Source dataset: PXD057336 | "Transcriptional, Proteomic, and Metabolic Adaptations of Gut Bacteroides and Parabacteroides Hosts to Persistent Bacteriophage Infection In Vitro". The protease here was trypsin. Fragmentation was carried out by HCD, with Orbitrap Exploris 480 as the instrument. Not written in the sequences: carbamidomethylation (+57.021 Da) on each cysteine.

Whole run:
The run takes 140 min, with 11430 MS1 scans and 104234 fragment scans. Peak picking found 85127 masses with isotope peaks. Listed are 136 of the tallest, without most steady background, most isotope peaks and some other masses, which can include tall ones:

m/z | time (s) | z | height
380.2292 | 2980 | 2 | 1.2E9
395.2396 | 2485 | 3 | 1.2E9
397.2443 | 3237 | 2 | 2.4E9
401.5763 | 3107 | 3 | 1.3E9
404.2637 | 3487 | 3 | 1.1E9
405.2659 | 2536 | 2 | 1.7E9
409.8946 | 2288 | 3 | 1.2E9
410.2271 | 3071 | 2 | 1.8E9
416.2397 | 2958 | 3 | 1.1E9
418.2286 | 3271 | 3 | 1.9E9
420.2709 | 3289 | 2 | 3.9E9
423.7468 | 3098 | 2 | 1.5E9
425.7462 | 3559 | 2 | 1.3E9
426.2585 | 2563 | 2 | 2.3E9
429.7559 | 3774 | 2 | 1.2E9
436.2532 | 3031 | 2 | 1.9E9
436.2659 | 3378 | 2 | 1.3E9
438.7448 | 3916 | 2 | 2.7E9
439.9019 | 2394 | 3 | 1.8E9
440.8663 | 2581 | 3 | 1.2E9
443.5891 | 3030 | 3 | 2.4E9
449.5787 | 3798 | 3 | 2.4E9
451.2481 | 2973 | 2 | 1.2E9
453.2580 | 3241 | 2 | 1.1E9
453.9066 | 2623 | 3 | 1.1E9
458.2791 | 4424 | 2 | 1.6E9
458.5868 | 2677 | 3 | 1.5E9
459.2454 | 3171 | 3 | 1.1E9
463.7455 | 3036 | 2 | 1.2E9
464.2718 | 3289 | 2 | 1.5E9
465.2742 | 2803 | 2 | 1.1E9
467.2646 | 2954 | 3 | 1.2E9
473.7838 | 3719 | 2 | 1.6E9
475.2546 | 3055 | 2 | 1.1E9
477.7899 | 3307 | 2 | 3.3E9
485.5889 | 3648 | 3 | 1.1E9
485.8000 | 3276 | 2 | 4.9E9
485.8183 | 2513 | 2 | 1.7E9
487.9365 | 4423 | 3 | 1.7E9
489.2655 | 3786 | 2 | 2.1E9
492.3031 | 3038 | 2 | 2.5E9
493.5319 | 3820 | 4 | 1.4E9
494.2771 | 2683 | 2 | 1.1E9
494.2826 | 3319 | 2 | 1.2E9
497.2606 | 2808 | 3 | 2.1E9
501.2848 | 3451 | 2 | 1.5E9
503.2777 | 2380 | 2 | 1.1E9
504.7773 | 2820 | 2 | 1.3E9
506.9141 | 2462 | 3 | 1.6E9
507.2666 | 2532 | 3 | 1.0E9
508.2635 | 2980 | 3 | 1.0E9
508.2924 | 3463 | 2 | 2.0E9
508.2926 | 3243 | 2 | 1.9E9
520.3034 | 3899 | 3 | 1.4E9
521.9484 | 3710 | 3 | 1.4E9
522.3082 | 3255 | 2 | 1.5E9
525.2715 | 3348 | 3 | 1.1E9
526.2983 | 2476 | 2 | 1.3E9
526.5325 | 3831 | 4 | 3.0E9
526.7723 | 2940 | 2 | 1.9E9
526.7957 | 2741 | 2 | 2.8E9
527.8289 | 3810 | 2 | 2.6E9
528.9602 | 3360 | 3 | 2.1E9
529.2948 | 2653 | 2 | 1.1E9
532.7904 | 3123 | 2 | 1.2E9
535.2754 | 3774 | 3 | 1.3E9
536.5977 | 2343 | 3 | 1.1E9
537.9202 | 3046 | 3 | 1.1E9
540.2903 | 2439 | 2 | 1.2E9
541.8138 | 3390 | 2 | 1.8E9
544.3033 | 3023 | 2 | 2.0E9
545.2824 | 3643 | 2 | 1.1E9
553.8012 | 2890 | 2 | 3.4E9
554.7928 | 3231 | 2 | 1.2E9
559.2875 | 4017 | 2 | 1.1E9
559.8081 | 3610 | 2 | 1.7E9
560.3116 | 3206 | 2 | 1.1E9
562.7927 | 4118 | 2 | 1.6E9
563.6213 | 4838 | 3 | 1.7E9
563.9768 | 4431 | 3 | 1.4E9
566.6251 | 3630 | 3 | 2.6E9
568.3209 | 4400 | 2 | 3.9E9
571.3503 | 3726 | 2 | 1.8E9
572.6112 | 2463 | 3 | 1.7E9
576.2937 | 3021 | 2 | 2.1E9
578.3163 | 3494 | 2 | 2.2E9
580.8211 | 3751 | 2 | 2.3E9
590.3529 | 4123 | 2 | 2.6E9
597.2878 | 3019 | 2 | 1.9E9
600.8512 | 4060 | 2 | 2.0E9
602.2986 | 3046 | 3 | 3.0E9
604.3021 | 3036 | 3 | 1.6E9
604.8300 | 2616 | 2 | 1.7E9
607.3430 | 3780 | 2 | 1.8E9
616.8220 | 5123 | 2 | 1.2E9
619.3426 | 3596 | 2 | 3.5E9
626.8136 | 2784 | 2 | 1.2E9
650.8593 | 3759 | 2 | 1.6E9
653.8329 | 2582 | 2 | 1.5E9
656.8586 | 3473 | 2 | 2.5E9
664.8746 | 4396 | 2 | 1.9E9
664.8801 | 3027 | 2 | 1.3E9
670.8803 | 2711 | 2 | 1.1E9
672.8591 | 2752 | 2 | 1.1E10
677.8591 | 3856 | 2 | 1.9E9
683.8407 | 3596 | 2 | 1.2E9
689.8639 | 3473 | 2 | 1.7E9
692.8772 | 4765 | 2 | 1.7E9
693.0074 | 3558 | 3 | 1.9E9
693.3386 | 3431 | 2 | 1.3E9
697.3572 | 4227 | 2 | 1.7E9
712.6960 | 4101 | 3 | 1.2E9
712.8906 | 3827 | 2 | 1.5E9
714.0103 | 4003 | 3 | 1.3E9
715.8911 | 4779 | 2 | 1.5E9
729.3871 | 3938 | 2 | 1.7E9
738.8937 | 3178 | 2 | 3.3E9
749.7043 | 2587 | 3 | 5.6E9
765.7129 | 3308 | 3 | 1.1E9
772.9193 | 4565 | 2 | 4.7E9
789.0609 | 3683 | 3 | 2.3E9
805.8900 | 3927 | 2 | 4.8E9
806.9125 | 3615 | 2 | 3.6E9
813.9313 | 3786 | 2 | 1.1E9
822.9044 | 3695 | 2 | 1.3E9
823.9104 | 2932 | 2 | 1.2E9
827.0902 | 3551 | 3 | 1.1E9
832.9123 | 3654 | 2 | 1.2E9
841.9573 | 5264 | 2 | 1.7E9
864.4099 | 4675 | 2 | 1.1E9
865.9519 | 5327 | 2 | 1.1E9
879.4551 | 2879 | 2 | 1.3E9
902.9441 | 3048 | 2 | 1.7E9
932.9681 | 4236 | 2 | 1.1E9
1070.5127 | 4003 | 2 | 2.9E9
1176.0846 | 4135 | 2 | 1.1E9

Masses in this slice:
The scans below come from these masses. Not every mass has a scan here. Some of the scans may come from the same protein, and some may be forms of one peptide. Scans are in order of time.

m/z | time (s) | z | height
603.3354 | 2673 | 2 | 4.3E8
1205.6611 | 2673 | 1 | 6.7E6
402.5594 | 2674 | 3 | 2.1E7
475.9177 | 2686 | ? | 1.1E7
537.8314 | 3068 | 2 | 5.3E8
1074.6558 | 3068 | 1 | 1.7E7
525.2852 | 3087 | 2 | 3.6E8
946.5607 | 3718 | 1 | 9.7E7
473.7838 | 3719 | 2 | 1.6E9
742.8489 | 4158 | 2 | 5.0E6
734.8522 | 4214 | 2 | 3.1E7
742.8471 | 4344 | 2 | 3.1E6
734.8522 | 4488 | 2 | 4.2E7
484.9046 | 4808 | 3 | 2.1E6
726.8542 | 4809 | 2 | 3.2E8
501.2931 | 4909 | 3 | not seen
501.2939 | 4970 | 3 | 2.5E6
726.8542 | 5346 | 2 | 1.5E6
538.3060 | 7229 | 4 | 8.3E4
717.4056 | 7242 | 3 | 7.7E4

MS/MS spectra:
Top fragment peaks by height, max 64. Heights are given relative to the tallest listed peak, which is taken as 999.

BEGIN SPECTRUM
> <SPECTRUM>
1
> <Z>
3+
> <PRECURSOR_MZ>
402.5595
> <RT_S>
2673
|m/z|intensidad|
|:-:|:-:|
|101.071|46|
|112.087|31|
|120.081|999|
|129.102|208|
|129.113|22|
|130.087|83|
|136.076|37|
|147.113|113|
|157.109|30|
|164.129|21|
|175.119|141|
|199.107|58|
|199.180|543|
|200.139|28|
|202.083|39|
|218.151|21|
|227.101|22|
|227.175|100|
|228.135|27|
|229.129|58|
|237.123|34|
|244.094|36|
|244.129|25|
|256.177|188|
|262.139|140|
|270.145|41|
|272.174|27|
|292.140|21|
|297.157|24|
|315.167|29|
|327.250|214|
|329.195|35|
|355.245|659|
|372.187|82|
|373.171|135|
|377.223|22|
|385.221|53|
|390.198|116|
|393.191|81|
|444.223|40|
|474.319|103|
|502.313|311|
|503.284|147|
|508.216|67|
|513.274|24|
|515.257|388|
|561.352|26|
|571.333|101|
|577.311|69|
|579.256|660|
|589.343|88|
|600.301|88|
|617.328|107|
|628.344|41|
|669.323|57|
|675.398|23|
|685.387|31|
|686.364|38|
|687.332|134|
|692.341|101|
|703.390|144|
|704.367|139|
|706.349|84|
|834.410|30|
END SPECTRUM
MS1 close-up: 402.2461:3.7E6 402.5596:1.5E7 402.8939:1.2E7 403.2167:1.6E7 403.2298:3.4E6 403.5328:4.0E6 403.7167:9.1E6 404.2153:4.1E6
Hits:
1) RVVFSNLQDK (very strong)
From: Large ribosomal subunit protein bL17 (rplQ, A0A415N3D0, Bacteroides intestinalis)
What each peak is: [(120.081, "b2-NH3++"), (355.245, "b3"), (502.313, "b4"), (327.250, "a3"), (129.102, "y1-H2O"), (256.177, "b2"), (503.284, "y4"), (703.390, "b6"), (262.139, "y2"), (373.171, "y3-NH3"), (687.332, "y6-NH3"), (390.198, "y3"), (147.113, "y1"), (617.328, "y5"), (474.319, "a4"), (571.333, "b5-H2O"), (589.343, "b5"), (600.301, "y5-NH3"), (130.087, "y1-NH3"), (372.187, "y3-H2O"), (101.071, "immonium Q"), (202.083, "internal SN"), (686.364, "b6-NH3"), (244.094, "internal QD"), (112.087, "immonium R-NH3"), (315.167, "internal SNL"), (200.139, "internal NL-CO"), (228.135, "internal NL"), (561.352, "a5"), (244.129, "y2-H2O"), (297.157, "internal SNL-H2O"), (675.398, "a6"), (129.113, "a1")]

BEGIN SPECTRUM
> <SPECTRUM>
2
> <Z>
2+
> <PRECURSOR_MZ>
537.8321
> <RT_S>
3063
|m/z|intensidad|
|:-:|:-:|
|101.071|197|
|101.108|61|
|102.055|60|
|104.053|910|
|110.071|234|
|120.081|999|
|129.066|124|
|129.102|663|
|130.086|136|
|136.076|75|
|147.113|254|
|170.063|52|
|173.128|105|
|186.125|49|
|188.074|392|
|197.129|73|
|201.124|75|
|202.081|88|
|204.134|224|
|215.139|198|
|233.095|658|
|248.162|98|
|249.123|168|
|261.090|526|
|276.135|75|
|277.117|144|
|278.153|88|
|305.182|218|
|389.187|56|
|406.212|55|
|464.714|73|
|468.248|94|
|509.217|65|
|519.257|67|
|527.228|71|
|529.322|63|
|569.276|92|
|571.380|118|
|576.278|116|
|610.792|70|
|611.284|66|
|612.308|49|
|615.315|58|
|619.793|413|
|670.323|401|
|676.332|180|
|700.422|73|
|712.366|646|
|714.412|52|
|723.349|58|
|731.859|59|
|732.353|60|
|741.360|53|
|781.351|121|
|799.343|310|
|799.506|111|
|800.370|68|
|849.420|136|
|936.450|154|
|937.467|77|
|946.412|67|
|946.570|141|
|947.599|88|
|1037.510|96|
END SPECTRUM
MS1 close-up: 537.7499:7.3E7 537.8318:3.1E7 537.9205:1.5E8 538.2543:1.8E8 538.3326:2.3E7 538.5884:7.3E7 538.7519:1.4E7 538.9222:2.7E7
Hits:
1) KFVEPLITK (very strong)
From: Large ribosomal subunit protein bL17 (rplQ, A0A415N3D0, Bacteroides intestinalis)
What each peak is: [(120.081, "immonium F"), (129.102, "y1-H2O"), (147.113, "y1"), (946.570, "y8"), (130.086, "y1-NH3"), (571.380, "y5"), (799.506, "y7"), (248.162, "y2"), (700.422, "y6"), (529.322, "prec-NH3++"), (101.108, "a1"), (102.055, "immonium E"), (714.412, "b6")]
Probable second peptide in the scan: MEISNTSHPFYTGK (3+, m/z 537.92): y2 204.134, b2 261.090, y3 305.182, y4 468.248, y5 615.315, y6 712.366, y7 849.420, y9 1037.510

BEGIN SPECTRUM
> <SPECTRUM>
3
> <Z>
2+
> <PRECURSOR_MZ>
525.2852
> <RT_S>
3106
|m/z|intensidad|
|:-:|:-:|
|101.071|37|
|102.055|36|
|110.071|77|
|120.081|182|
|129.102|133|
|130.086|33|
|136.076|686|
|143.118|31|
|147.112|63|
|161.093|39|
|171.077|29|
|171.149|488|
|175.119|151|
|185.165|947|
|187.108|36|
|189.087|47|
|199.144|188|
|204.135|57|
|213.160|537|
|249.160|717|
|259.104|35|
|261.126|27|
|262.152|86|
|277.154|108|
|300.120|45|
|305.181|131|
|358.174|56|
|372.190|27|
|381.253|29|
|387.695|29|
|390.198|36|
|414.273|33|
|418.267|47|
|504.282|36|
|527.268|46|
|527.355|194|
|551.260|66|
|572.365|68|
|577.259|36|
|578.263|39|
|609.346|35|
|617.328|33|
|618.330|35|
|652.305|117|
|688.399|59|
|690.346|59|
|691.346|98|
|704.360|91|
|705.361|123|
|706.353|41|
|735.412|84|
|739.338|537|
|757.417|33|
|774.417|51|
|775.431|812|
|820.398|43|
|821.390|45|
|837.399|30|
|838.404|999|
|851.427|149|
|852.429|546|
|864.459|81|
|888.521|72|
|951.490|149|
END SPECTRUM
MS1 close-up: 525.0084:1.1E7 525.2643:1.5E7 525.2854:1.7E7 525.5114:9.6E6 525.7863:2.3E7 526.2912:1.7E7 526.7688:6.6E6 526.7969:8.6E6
Against scan 1, this peptide measures about 156.10 Da lighter. The peaks in common include that scan's y1, y3 and y5. Moved by the same mass: scan 1's b3 to 199.144 (b2 here).
Hits:
1) VVFSNLQDK (strong)
From: Large ribosomal subunit protein bL17 (rplQ, A0A415N3D0, Bacteroides intestinalis)
What each peak is: [(171.149, "a2"), (199.144, "b2"), (120.081, "immonium F"), (851.427, "y7"), (129.102, "y1-H2O"), (704.360, "y6"), (147.112, "y1"), (101.071, "immonium Q"), (390.198, "y3"), (130.086, "y1-NH3"), (617.328, "y5"), (372.190, "y3-H2O")]
Probable second peptide in the scan: VIVSTFNDR (2+, m/z 525.78): y1 175.119, b2 213.160, y4 551.260, y5 652.305, y6 739.338, y7 838.404, y8 951.490

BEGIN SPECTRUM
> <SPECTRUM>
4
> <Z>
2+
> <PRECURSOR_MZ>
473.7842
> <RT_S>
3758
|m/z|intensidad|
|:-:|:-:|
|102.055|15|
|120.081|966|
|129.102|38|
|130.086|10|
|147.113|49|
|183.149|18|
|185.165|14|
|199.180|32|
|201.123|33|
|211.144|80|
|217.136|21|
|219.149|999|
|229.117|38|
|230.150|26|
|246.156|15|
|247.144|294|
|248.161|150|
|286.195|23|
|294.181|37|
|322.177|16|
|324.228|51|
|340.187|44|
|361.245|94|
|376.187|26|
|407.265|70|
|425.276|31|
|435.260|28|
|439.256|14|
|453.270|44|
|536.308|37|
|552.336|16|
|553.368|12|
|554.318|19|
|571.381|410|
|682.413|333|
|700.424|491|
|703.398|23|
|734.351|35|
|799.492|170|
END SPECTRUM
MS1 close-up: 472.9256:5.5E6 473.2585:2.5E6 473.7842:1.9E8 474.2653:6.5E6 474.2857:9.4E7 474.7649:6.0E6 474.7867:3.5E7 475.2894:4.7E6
Against scan 2, the neutral mass is about 128.10 Da lighter. Shared peaks include that scan's y1, y2, y5, y6 and y7.
Hits:
1) FVEPLITK (very strong)
From: Large ribosomal subunit protein bL17 (rplQ, A0A415N3D0, Bacteroides intestinalis)
What each peak is: [(219.149, "a2"), (120.081, "immonium F"), (700.424, "y6"), (571.381, "y5"), (682.413, "y6-H2O"), (247.144, "b2"), (799.492, "y7"), (248.161, "y2"), (361.245, "y3"), (211.144, "internal PL"), (324.228, "internal PLI"), (147.113, "y1"), (340.187, "internal EPL"), (453.270, "internal EPLI"), (229.117, "internal VE"), (129.102, "y1-H2O"), (201.123, "internal VE-CO"), (425.276, "internal PLIT"), (230.150, "y2-H2O"), (376.187, "b3"), (286.195, "y5++"), (183.149, "internal PL-CO"), (322.177, "internal EPL-H2O"), (102.055, "immonium E"), (439.256, "internal VEPL"), (553.368, "y5-H2O"), (130.086, "y1-NH3")]

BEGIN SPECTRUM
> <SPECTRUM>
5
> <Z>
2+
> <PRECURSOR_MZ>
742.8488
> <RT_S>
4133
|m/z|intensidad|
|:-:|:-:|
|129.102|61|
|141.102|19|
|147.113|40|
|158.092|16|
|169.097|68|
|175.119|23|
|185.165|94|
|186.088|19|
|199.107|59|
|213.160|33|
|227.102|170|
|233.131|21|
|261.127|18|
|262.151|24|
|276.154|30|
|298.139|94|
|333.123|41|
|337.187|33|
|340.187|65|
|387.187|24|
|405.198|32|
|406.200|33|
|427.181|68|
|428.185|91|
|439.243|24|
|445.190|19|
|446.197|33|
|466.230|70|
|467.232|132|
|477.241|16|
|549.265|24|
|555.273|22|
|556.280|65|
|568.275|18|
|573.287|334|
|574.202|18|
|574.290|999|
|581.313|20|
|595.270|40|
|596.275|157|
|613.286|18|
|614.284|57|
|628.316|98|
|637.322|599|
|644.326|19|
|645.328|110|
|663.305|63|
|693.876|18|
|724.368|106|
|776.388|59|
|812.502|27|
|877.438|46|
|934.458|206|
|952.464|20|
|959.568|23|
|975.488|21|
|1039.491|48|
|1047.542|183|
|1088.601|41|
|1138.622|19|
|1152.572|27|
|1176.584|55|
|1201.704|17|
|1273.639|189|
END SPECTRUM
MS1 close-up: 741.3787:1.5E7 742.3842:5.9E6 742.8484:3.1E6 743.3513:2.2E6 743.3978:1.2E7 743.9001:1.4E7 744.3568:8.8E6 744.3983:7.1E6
Hits:
1) NAM[Oxidation]LSNM[Oxidation]ACSLIK (strong)
From: Large ribosomal subunit protein bL17 (rplQ, A0A415N3D0, Bacteroides intestinalis)
What each peak is: [(129.102, "y1-H2O"), (1039.491, "y9"), (333.123, "b3"), (147.113, "y1"), (337.187, "y6-H2O++"), (1152.572, "y10"), (975.488, "y9-CH4SO"), (952.464, "y8"), (186.088, "b2"), (568.275, "y10-NH3++"), (158.092, "a2")]
Probable second peptide in the scan: VIPELGTLNSAESR (2+, m/z 743.40): y1 175.119, b2 213.160, y2 262.151, y5 549.265, y6 663.305, y7 776.388, y8 877.438, y9 934.458, y10 1047.542, y11 1176.584, y12 1273.639

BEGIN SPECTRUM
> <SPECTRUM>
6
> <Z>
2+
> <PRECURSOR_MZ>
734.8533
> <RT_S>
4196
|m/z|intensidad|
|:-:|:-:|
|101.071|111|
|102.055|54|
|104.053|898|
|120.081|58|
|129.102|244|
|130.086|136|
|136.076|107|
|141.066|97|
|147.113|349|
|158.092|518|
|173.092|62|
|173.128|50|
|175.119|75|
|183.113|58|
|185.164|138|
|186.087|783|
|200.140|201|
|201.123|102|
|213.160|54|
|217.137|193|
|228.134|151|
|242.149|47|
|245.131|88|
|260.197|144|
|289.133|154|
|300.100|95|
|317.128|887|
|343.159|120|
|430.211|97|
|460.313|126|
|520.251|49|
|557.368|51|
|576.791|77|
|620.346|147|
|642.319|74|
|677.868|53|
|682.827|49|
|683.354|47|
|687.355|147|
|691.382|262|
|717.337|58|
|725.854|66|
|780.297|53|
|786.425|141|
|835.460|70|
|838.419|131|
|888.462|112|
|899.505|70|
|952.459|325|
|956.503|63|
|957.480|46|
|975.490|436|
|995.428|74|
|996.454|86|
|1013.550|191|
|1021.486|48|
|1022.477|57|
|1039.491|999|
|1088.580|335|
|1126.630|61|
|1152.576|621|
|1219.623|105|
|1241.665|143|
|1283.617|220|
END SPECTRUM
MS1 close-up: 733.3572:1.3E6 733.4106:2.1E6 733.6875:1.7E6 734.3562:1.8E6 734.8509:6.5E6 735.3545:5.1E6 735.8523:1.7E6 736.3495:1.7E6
Compared with scan 5, this peptide measures about 15.99 Da lighter. The peaks in common include scan 5's b2, y1, y8, y9 and y10. Moved by the same mass: that scan's b3 to 317.128.
Hits:
1) NAMLSNM[Oxidation]ACSLIK (very strong)
From: Large ribosomal subunit protein bL17 (rplQ, A0A415N3D0, Bacteroides intestinalis)
What each peak is: [(1039.491, "y9"), (104.053, "immonium M"), (317.128, "b3"), (186.087, "b2"), (1152.576, "y10"), (158.092, "a2"), (975.490, "y9-CH4SO"), (147.113, "y1"), (1088.580, "y10-CH4SO"), (952.459, "y8"), (691.382, "y6"), (129.102, "y1-H2O"), (1283.617, "y11"), (217.137, "internal ML-CO"), (289.133, "a3"), (620.346, "y5"), (260.197, "y2"), (130.086, "y1-NH3"), (838.419, "y7"), (460.313, "y4"), (888.462, "y8-CH4SO"), (1219.623, "y11-CH4SO"), (201.123, "internal LS"), (430.211, "b4"), (300.100, "b3-NH3"), (245.131, "internal ML"), (576.791, "y10++"), (183.113, "internal LS-H2O"), (173.128, "internal LS-CO"), (520.251, "y9++"), (1021.486, "y9-H2O")]

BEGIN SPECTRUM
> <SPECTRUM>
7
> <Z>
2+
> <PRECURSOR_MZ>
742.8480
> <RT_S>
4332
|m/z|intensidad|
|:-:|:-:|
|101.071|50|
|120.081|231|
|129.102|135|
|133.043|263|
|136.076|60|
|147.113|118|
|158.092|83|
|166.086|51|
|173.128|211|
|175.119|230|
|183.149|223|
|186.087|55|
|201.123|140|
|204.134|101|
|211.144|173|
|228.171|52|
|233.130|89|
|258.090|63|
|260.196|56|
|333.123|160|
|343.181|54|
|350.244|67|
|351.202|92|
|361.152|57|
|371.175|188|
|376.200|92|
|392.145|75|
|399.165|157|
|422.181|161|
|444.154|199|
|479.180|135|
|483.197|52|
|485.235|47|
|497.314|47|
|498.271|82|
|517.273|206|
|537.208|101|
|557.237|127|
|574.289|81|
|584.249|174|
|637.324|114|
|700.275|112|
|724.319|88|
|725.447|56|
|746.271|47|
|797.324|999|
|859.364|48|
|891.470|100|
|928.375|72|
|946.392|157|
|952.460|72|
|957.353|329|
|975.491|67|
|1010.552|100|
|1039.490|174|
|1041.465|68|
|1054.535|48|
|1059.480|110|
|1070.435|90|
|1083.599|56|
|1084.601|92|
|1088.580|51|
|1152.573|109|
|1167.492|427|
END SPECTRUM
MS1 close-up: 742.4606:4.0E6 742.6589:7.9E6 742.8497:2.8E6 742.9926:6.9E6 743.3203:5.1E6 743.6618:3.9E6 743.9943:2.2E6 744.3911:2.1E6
The same precursor as scan 5, but 3 min later. Recurring here: scan 5's b2, b3, y1, y8, y9 and y10.
Hits:
1) NAM[Oxidation]LSNM[Oxidation]ACSLIK (strong)
From: Large ribosomal subunit protein bL17 (rplQ, A0A415N3D0, Bacteroides intestinalis)
What each peak is: [(133.043, "immonium C(cam)"), (1039.490, "y9"), (333.123, "b3"), (129.102, "y1-H2O"), (147.113, "y1"), (1152.573, "y10"), (158.092, "a2"), (952.460, "y8"), (975.491, "y9-CH4SO"), (260.196, "y2"), (186.087, "b2"), (1088.580, "y10-CH4SO")]
Probable second peptide in the scan: TVSTNPCGEIPLCPYDSCR (3+, m/z 742.66): y1 175.119, b2 201.123, y3 422.181, y4 537.208, y5 700.275, y6 797.324, b9 946.392, y7 957.353, b10 1059.480, y8 1070.435, y9 1167.492

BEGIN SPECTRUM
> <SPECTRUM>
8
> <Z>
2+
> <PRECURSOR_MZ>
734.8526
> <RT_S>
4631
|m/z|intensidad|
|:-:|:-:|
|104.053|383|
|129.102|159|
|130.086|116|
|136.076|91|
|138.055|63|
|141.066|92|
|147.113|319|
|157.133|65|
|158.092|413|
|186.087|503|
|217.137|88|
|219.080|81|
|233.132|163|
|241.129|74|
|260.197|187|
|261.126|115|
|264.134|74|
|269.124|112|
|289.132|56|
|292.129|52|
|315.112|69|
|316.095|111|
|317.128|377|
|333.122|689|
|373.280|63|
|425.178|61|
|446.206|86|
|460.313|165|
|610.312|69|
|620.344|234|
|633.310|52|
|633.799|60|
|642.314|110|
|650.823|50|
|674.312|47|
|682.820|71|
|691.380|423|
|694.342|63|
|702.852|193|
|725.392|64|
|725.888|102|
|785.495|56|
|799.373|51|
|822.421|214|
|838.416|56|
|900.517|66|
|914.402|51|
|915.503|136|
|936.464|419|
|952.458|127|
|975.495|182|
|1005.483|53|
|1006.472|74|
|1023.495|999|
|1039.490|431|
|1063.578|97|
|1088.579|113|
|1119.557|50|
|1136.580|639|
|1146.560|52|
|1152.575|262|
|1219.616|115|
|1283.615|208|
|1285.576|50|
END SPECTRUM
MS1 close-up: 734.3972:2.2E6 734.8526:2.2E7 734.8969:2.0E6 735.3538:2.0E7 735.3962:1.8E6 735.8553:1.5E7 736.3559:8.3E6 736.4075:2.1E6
The same precursor as scan 6, but 7 min later. A modification may sit on another residue here, which would move the fragments between the two sites. Shared peaks include that scan's b2, y1, y2, y4, y5, y6 and y11.
Hits:
1) NAM[Oxidation]LSNMACSLIK (very strong)
From: Large ribosomal subunit protein bL17 (rplQ, A0A415N3D0, Bacteroides intestinalis)
What each peak is: [(1023.495, "y9"), (333.122, "b3"), (1136.580, "y10"), (186.087, "b2"), (691.380, "y6"), (936.464, "y8"), (158.092, "a2"), (104.053, "immonium M"), (317.128, "internal NMA"), (147.113, "y1"), (620.344, "y5"), (822.421, "y7"), (1283.615, "y11"), (702.852, "prec-CH4SO++"), (260.197, "y2"), (460.313, "y4"), (233.132, "internal M[Oxidation]L-CO"), (129.102, "y1-H2O"), (130.086, "y1-NH3"), (261.126, "internal M[Oxidation]L"), (1219.616, "y11-CH4SO"), (269.124, "b3-CH4SO"), (316.095, "b3-NH3"), (642.314, "y11++"), (446.206, "b4"), (219.080, "internal AM[Oxidation]"), (1006.472, "y9-NH3"), (315.112, "b3-H2O"), (610.312, "y11-CH4SO++"), (373.280, "y3"), (633.799, "y11-NH3++"), (1005.483, "y9-H2O"), (633.310, "y11-H2O++"), (1119.557, "y10-NH3")]

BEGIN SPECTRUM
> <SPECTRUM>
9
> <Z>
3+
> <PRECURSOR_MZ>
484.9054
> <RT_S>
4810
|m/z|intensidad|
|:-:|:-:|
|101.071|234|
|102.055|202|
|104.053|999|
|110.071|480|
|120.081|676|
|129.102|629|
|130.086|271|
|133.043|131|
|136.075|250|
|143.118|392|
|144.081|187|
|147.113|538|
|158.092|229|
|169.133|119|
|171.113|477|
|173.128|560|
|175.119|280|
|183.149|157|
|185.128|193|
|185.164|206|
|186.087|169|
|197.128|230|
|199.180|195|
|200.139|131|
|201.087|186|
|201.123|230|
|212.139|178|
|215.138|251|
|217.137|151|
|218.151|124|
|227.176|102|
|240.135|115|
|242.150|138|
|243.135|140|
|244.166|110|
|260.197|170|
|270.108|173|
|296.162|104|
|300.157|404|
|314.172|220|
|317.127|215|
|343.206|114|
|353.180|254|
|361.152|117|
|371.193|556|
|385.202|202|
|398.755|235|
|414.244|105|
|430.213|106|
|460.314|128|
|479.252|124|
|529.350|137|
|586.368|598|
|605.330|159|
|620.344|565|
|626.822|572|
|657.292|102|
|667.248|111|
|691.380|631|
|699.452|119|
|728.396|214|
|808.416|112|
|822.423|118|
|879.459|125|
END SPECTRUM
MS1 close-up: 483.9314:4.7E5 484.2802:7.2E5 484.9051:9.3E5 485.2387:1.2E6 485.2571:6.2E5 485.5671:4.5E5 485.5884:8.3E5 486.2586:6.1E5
Relative to scan 8, the neutral mass is about 16.00 Da lighter. Recurring here: that scan's b2, y1, y2, y4, y5, y6 and y7. Shifted by that mass: scan 8's b3 to 317.127, b4 to 430.213.
Hits:
1) NAMLSNMACSLIK (very strong)
From: Large ribosomal subunit protein bL17 (rplQ, A0A415N3D0, Bacteroides intestinalis)
What each peak is: [(104.053, "immonium M"), (691.380, "y6"), (129.102, "y1-H2O"), (620.344, "y5"), (147.113, "y1"), (130.086, "y1-NH3"), (158.092, "a2"), (317.127, "b3"), (260.197, "y2"), (186.087, "b2"), (133.043, "immonium C(cam)"), (460.314, "y4"), (822.423, "y7"), (361.152, "internal CSL"), (430.213, "b4")]

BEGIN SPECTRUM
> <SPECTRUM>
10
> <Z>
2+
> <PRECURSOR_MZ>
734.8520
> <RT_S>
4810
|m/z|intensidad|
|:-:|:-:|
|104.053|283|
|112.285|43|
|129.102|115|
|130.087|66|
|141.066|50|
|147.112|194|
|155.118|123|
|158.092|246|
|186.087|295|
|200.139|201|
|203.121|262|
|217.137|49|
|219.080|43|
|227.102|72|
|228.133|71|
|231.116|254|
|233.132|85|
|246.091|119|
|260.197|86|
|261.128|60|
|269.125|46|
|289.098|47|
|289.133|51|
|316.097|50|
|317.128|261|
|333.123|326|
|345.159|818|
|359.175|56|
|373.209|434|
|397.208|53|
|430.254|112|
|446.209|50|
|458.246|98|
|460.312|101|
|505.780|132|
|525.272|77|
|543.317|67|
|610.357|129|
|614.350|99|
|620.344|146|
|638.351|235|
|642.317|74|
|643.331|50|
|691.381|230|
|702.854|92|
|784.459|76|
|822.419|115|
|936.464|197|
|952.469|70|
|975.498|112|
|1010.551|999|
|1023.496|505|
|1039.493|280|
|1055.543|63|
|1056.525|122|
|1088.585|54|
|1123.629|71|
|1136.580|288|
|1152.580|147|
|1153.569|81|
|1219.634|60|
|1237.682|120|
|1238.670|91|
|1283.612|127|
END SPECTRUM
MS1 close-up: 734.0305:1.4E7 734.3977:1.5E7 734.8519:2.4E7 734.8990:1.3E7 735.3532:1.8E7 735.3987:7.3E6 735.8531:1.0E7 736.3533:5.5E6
Same precursor as scan 8, but 3 min later. The peaks in common include scan 8's y5, y6, y7, y8, y9, y10, y11 and y11++.
Hits:
1) NAM[Oxidation]LSNMACSLIK (very strong)
From: Large ribosomal subunit protein bL17 (rplQ, A0A415N3D0, Bacteroides intestinalis)
What each peak is: [(1023.496, "y9"), (333.123, "b3"), (186.087, "b2"), (1136.580, "y10"), (104.053, "immonium M"), (317.128, "internal NMA"), (158.092, "a2"), (691.381, "y6"), (936.464, "y8"), (147.112, "y1"), (620.344, "y5"), (1283.612, "y11"), (822.419, "y7"), (129.102, "y1-H2O"), (460.312, "y4"), (702.854, "prec-CH4SO++"), (260.197, "y2"), (642.317, "y11++"), (130.087, "y1-NH3"), (446.209, "b4"), (316.097, "b3-NH3"), (269.125, "b3-CH4SO")]
Probable second peptide in the scan: VMNLPEGIAGIPEK (2+, m/z 734.40): b2 231.116, b3 345.159, y3 373.209, b4 458.246, y5 543.317, y6 614.350, y8 784.459, y10 1010.551, y11 1123.629, y12 1237.682

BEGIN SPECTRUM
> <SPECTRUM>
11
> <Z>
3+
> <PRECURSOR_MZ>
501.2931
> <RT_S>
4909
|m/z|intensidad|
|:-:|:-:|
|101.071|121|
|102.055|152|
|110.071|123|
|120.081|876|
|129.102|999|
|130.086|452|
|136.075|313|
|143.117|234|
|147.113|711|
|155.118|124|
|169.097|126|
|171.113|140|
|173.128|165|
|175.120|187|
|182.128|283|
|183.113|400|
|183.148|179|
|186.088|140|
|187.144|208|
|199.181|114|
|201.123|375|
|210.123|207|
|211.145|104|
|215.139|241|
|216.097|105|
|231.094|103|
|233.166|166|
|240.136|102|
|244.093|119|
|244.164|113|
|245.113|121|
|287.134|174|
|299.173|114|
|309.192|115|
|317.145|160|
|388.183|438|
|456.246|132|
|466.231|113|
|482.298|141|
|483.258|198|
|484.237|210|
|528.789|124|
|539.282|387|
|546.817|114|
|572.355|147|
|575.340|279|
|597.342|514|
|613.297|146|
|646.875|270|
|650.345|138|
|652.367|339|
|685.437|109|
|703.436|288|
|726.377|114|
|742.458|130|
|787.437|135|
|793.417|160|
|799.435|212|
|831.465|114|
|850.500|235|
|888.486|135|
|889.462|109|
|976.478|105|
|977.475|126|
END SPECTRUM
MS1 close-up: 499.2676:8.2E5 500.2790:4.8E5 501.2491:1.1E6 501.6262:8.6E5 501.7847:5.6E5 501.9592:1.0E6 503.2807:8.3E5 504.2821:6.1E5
Hits: none found

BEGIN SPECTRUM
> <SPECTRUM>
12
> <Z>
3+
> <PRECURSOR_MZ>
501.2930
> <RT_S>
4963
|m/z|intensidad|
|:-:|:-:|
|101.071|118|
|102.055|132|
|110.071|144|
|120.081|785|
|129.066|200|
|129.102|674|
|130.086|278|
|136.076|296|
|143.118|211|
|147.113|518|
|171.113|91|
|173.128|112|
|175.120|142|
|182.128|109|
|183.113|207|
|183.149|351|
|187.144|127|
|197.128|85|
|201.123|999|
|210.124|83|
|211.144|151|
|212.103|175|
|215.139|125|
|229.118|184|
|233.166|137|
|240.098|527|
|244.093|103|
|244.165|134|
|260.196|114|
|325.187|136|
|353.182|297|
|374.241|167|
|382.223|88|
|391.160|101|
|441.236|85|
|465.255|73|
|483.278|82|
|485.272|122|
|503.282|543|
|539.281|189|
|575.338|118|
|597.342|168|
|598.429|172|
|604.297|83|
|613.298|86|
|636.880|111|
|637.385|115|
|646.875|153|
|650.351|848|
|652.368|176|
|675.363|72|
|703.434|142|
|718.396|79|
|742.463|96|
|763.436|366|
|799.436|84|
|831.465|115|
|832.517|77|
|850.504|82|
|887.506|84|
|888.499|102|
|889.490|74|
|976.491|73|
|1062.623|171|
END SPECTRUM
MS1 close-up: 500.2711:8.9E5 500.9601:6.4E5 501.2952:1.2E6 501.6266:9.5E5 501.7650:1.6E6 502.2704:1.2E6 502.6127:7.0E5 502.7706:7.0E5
Hits: no confident match

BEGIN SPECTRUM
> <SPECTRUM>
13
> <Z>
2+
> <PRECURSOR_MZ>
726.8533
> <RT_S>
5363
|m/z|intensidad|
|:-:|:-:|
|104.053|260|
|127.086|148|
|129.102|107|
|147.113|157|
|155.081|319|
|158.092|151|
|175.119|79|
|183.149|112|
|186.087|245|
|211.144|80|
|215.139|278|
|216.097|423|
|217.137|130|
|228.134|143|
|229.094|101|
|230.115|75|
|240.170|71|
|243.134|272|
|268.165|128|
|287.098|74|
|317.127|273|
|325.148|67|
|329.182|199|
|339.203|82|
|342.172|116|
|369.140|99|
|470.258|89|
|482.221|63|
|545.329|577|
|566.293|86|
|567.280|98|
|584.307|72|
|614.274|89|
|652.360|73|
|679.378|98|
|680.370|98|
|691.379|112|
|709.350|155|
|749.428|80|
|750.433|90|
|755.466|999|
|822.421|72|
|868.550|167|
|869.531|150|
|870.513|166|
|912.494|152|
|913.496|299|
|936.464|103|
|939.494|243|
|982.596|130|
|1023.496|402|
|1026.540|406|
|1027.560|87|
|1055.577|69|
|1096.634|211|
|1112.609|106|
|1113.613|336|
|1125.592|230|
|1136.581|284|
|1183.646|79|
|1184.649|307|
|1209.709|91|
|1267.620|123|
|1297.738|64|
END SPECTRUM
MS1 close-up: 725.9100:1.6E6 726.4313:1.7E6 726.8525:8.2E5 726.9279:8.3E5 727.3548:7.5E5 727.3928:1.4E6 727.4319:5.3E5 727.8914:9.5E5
The same neutral mass as scan 9, in a different charge state, but 9 min later. Shared peaks include that scan's b2, b3, y1, y6 and y7.
Hits:
1) NAMLSNMACSLIK (very strong)
From: Large ribosomal subunit protein bL17 (rplQ, A0A415N3D0, Bacteroides intestinalis)
What each peak is: [(1023.496, "y9"), (1136.581, "y10"), (317.127, "b3"), (104.053, "immonium M"), (186.087, "b2"), (147.113, "y1"), (158.092, "a2"), (1267.620, "y11"), (691.379, "y6"), (129.102, "y1-H2O"), (936.464, "y8"), (822.421, "y7")]
Probable second peptide in the scan: GPIASIYYQGLLR (2+, m/z 725.91): b2 155.081, y1 175.119, b3 268.165, b4 339.203, y6 749.428, y7 912.494, y9 1112.609, y10 1183.646

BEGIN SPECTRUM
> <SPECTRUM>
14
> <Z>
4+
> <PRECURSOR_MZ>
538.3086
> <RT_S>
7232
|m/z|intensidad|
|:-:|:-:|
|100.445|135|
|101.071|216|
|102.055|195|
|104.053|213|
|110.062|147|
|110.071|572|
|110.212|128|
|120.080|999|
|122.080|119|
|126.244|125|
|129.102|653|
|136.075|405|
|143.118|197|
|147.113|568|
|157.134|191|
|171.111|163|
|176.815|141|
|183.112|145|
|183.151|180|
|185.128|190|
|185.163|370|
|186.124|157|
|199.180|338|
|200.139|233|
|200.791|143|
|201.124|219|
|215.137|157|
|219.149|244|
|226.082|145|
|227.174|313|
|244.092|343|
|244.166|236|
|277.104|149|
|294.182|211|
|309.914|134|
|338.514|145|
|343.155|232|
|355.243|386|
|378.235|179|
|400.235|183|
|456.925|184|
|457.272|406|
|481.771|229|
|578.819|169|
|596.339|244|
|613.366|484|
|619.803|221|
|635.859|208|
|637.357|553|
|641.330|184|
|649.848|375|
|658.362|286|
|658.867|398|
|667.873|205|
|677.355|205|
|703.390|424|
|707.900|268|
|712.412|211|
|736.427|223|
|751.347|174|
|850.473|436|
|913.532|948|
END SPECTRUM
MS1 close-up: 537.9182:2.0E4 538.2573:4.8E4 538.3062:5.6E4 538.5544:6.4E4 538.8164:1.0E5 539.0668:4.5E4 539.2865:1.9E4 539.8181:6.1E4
Relative to scan 1, the neutral mass is about 944.55 Da heavier. The peaks in common include that scan's b3, b6 and y1.
Hits:
1) RVVFSNLQDKQVVTELFK (strong)
From: Large ribosomal subunit protein bL17 (rplQ, A0A415N3D0, Bacteroides intestinalis)
What each peak is: [(120.080, "b2-NH3++"), (129.102, "y1-H2O"), (147.113, "y1"), (637.357, "y5"), (703.390, "b6"), (658.867, "y11-H2O++"), (355.243, "b3"), (649.848, "b11-NH3++"), (658.362, "b11++"), (707.900, "b12++"), (736.427, "y6"), (101.071, "immonium Q"), (294.182, "y2"), (667.873, "y11++"), (102.055, "immonium E")]

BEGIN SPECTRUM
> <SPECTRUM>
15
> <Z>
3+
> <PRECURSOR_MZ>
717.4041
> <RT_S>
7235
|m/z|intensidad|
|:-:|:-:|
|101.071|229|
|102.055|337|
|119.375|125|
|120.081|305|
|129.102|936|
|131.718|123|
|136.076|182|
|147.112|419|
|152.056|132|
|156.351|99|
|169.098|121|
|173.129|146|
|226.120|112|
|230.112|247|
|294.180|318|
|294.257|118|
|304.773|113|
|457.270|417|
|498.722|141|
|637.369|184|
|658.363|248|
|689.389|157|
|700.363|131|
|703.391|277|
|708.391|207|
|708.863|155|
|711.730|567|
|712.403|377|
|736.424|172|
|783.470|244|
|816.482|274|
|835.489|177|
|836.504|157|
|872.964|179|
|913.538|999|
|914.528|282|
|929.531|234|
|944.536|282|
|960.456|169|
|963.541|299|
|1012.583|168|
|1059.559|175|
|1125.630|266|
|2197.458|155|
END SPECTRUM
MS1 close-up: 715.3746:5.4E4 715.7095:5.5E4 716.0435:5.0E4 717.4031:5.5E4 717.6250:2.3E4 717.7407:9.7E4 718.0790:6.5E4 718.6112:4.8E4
Same neutral mass as scan 14, in a different charge state and at about the same time. The peaks in common include scan 14's b6, b11++, y1, y2 and y6.
Hits:
1) RVVFSNLQDKQVVTELFK (very strong)
From: Large ribosomal subunit protein bL17 (rplQ, A0A415N3D0, Bacteroides intestinalis)
What each peak is: [(129.102, "y1-H2O"), (711.730, "prec-NH3+++"), (147.112, "y1"), (102.055, "immonium E"), (294.180, "y2"), (120.081, "b2-NH3++"), (963.541, "y8"), (944.536, "b8"), (703.391, "b6"), (816.482, "b7"), (658.363, "b11++"), (101.071, "immonium Q"), (835.489, "y7"), (1059.559, "b9"), (736.424, "y6")]

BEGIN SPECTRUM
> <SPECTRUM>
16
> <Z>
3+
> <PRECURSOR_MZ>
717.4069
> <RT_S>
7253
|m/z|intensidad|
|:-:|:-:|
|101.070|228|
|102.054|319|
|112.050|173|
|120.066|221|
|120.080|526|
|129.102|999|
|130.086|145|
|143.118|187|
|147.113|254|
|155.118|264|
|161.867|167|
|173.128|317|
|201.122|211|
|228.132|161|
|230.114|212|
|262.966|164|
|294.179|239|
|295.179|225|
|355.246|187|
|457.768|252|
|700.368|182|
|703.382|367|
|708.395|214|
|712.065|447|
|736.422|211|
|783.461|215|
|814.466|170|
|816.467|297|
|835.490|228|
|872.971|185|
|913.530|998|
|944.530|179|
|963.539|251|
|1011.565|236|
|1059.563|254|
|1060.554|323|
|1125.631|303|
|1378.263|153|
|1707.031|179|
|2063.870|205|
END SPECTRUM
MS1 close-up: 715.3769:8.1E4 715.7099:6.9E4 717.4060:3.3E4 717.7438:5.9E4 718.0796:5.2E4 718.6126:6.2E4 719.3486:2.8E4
The same neutral mass as scan 14, at another charge and at about the same time. Shared peaks include scan 14's b3, b6, y1, y2 and y6.
Hits:
1) RVVFSNLQDKQVVTELFK (very strong)
From: Large ribosomal subunit protein bL17 (rplQ, A0A415N3D0, Bacteroides intestinalis)
What each peak is: [(129.102, "y1-H2O"), (120.080, "b2-NH3++"), (703.382, "b6"), (102.054, "immonium E"), (816.467, "b7"), (147.113, "y1"), (1059.563, "b9"), (963.539, "y8"), (294.179, "y2"), (101.070, "immonium Q"), (835.490, "y7"), (295.179, "b5++"), (736.422, "y6"), (355.246, "b3"), (944.530, "b8"), (130.086, "y1-NH3")]

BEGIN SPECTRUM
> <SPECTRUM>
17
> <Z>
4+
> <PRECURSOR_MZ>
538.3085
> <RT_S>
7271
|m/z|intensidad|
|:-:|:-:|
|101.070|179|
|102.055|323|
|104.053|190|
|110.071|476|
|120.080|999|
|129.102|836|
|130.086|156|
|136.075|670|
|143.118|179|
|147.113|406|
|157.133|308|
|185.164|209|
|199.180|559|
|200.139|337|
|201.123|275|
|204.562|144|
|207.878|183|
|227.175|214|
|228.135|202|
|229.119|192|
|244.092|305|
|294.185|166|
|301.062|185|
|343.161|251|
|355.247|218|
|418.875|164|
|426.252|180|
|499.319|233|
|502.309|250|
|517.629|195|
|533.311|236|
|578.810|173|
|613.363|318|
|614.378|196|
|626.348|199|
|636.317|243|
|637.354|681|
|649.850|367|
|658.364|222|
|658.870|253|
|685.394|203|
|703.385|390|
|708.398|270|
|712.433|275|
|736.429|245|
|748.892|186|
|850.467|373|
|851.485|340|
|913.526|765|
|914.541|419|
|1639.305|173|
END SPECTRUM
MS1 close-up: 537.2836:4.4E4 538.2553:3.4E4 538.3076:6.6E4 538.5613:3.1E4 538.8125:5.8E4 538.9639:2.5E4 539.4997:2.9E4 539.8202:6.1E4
Same precursor as scan 14. Shared peaks include scan 14's b3, b6, b11++, y1, y2, y5 and y6.
Hits:
1) RVVFSNLQDKQVVTELFK (strong)
From: Large ribosomal subunit protein bL17 (rplQ, A0A415N3D0, Bacteroides intestinalis)
What each peak is: [(120.080, "b2-NH3++"), (129.102, "y1-H2O"), (637.354, "y5"), (147.113, "y1"), (703.385, "b6"), (649.850, "b11-NH3++"), (102.055, "immonium E"), (658.870, "y11-H2O++"), (502.309, "b4"), (736.429, "y6"), (658.364, "b11++"), (355.247, "b3"), (101.070, "immonium Q"), (294.185, "y2"), (130.086, "y1-NH3")]

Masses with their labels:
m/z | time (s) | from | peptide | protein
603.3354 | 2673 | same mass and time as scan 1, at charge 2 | RVVFSNLQDK | rplQ
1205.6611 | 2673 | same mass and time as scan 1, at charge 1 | RVVFSNLQDK | rplQ
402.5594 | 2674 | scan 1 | RVVFSNLQDK | rplQ
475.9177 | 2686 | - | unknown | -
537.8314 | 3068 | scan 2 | KFVEPLITK | rplQ
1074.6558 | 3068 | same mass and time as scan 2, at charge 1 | KFVEPLITK | rplQ
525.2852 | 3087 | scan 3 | VVFSNLQDK | rplQ
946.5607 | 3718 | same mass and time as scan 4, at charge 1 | FVEPLITK | rplQ
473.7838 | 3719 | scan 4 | FVEPLITK | rplQ
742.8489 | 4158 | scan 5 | NAM[Oxidation]LSNM[Oxidation]ACSLIK | rplQ
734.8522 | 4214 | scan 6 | NAMLSNM[Oxidation]ACSLIK | rplQ
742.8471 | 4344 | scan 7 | NAM[Oxidation]LSNM[Oxidation]ACSLIK | rplQ
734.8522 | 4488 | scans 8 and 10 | NAM[Oxidation]LSNMACSLIK | rplQ
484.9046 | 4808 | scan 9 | NAMLSNMACSLIK | rplQ
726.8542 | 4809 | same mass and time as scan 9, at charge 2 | NAMLSNMACSLIK | rplQ
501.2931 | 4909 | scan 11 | unknown | -
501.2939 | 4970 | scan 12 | unknown | -
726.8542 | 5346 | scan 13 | NAMLSNMACSLIK | rplQ
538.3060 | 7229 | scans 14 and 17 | RVVFSNLQDKQVVTELFK | rplQ
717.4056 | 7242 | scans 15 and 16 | RVVFSNLQDKQVVTELFK | rplQ

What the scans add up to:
- Scans 1, 2, 3, 4, 5, 6, 7, 8, 9, 10, 13, 14, 15, 16 and 17: 6 peptides of Large ribosomal subunit protein bL17 (rplQ, A0A415N3D0, Bacteroides intestinalis). These scans cover residues 18-30, 46-54 and 64-81 of its 163 residues.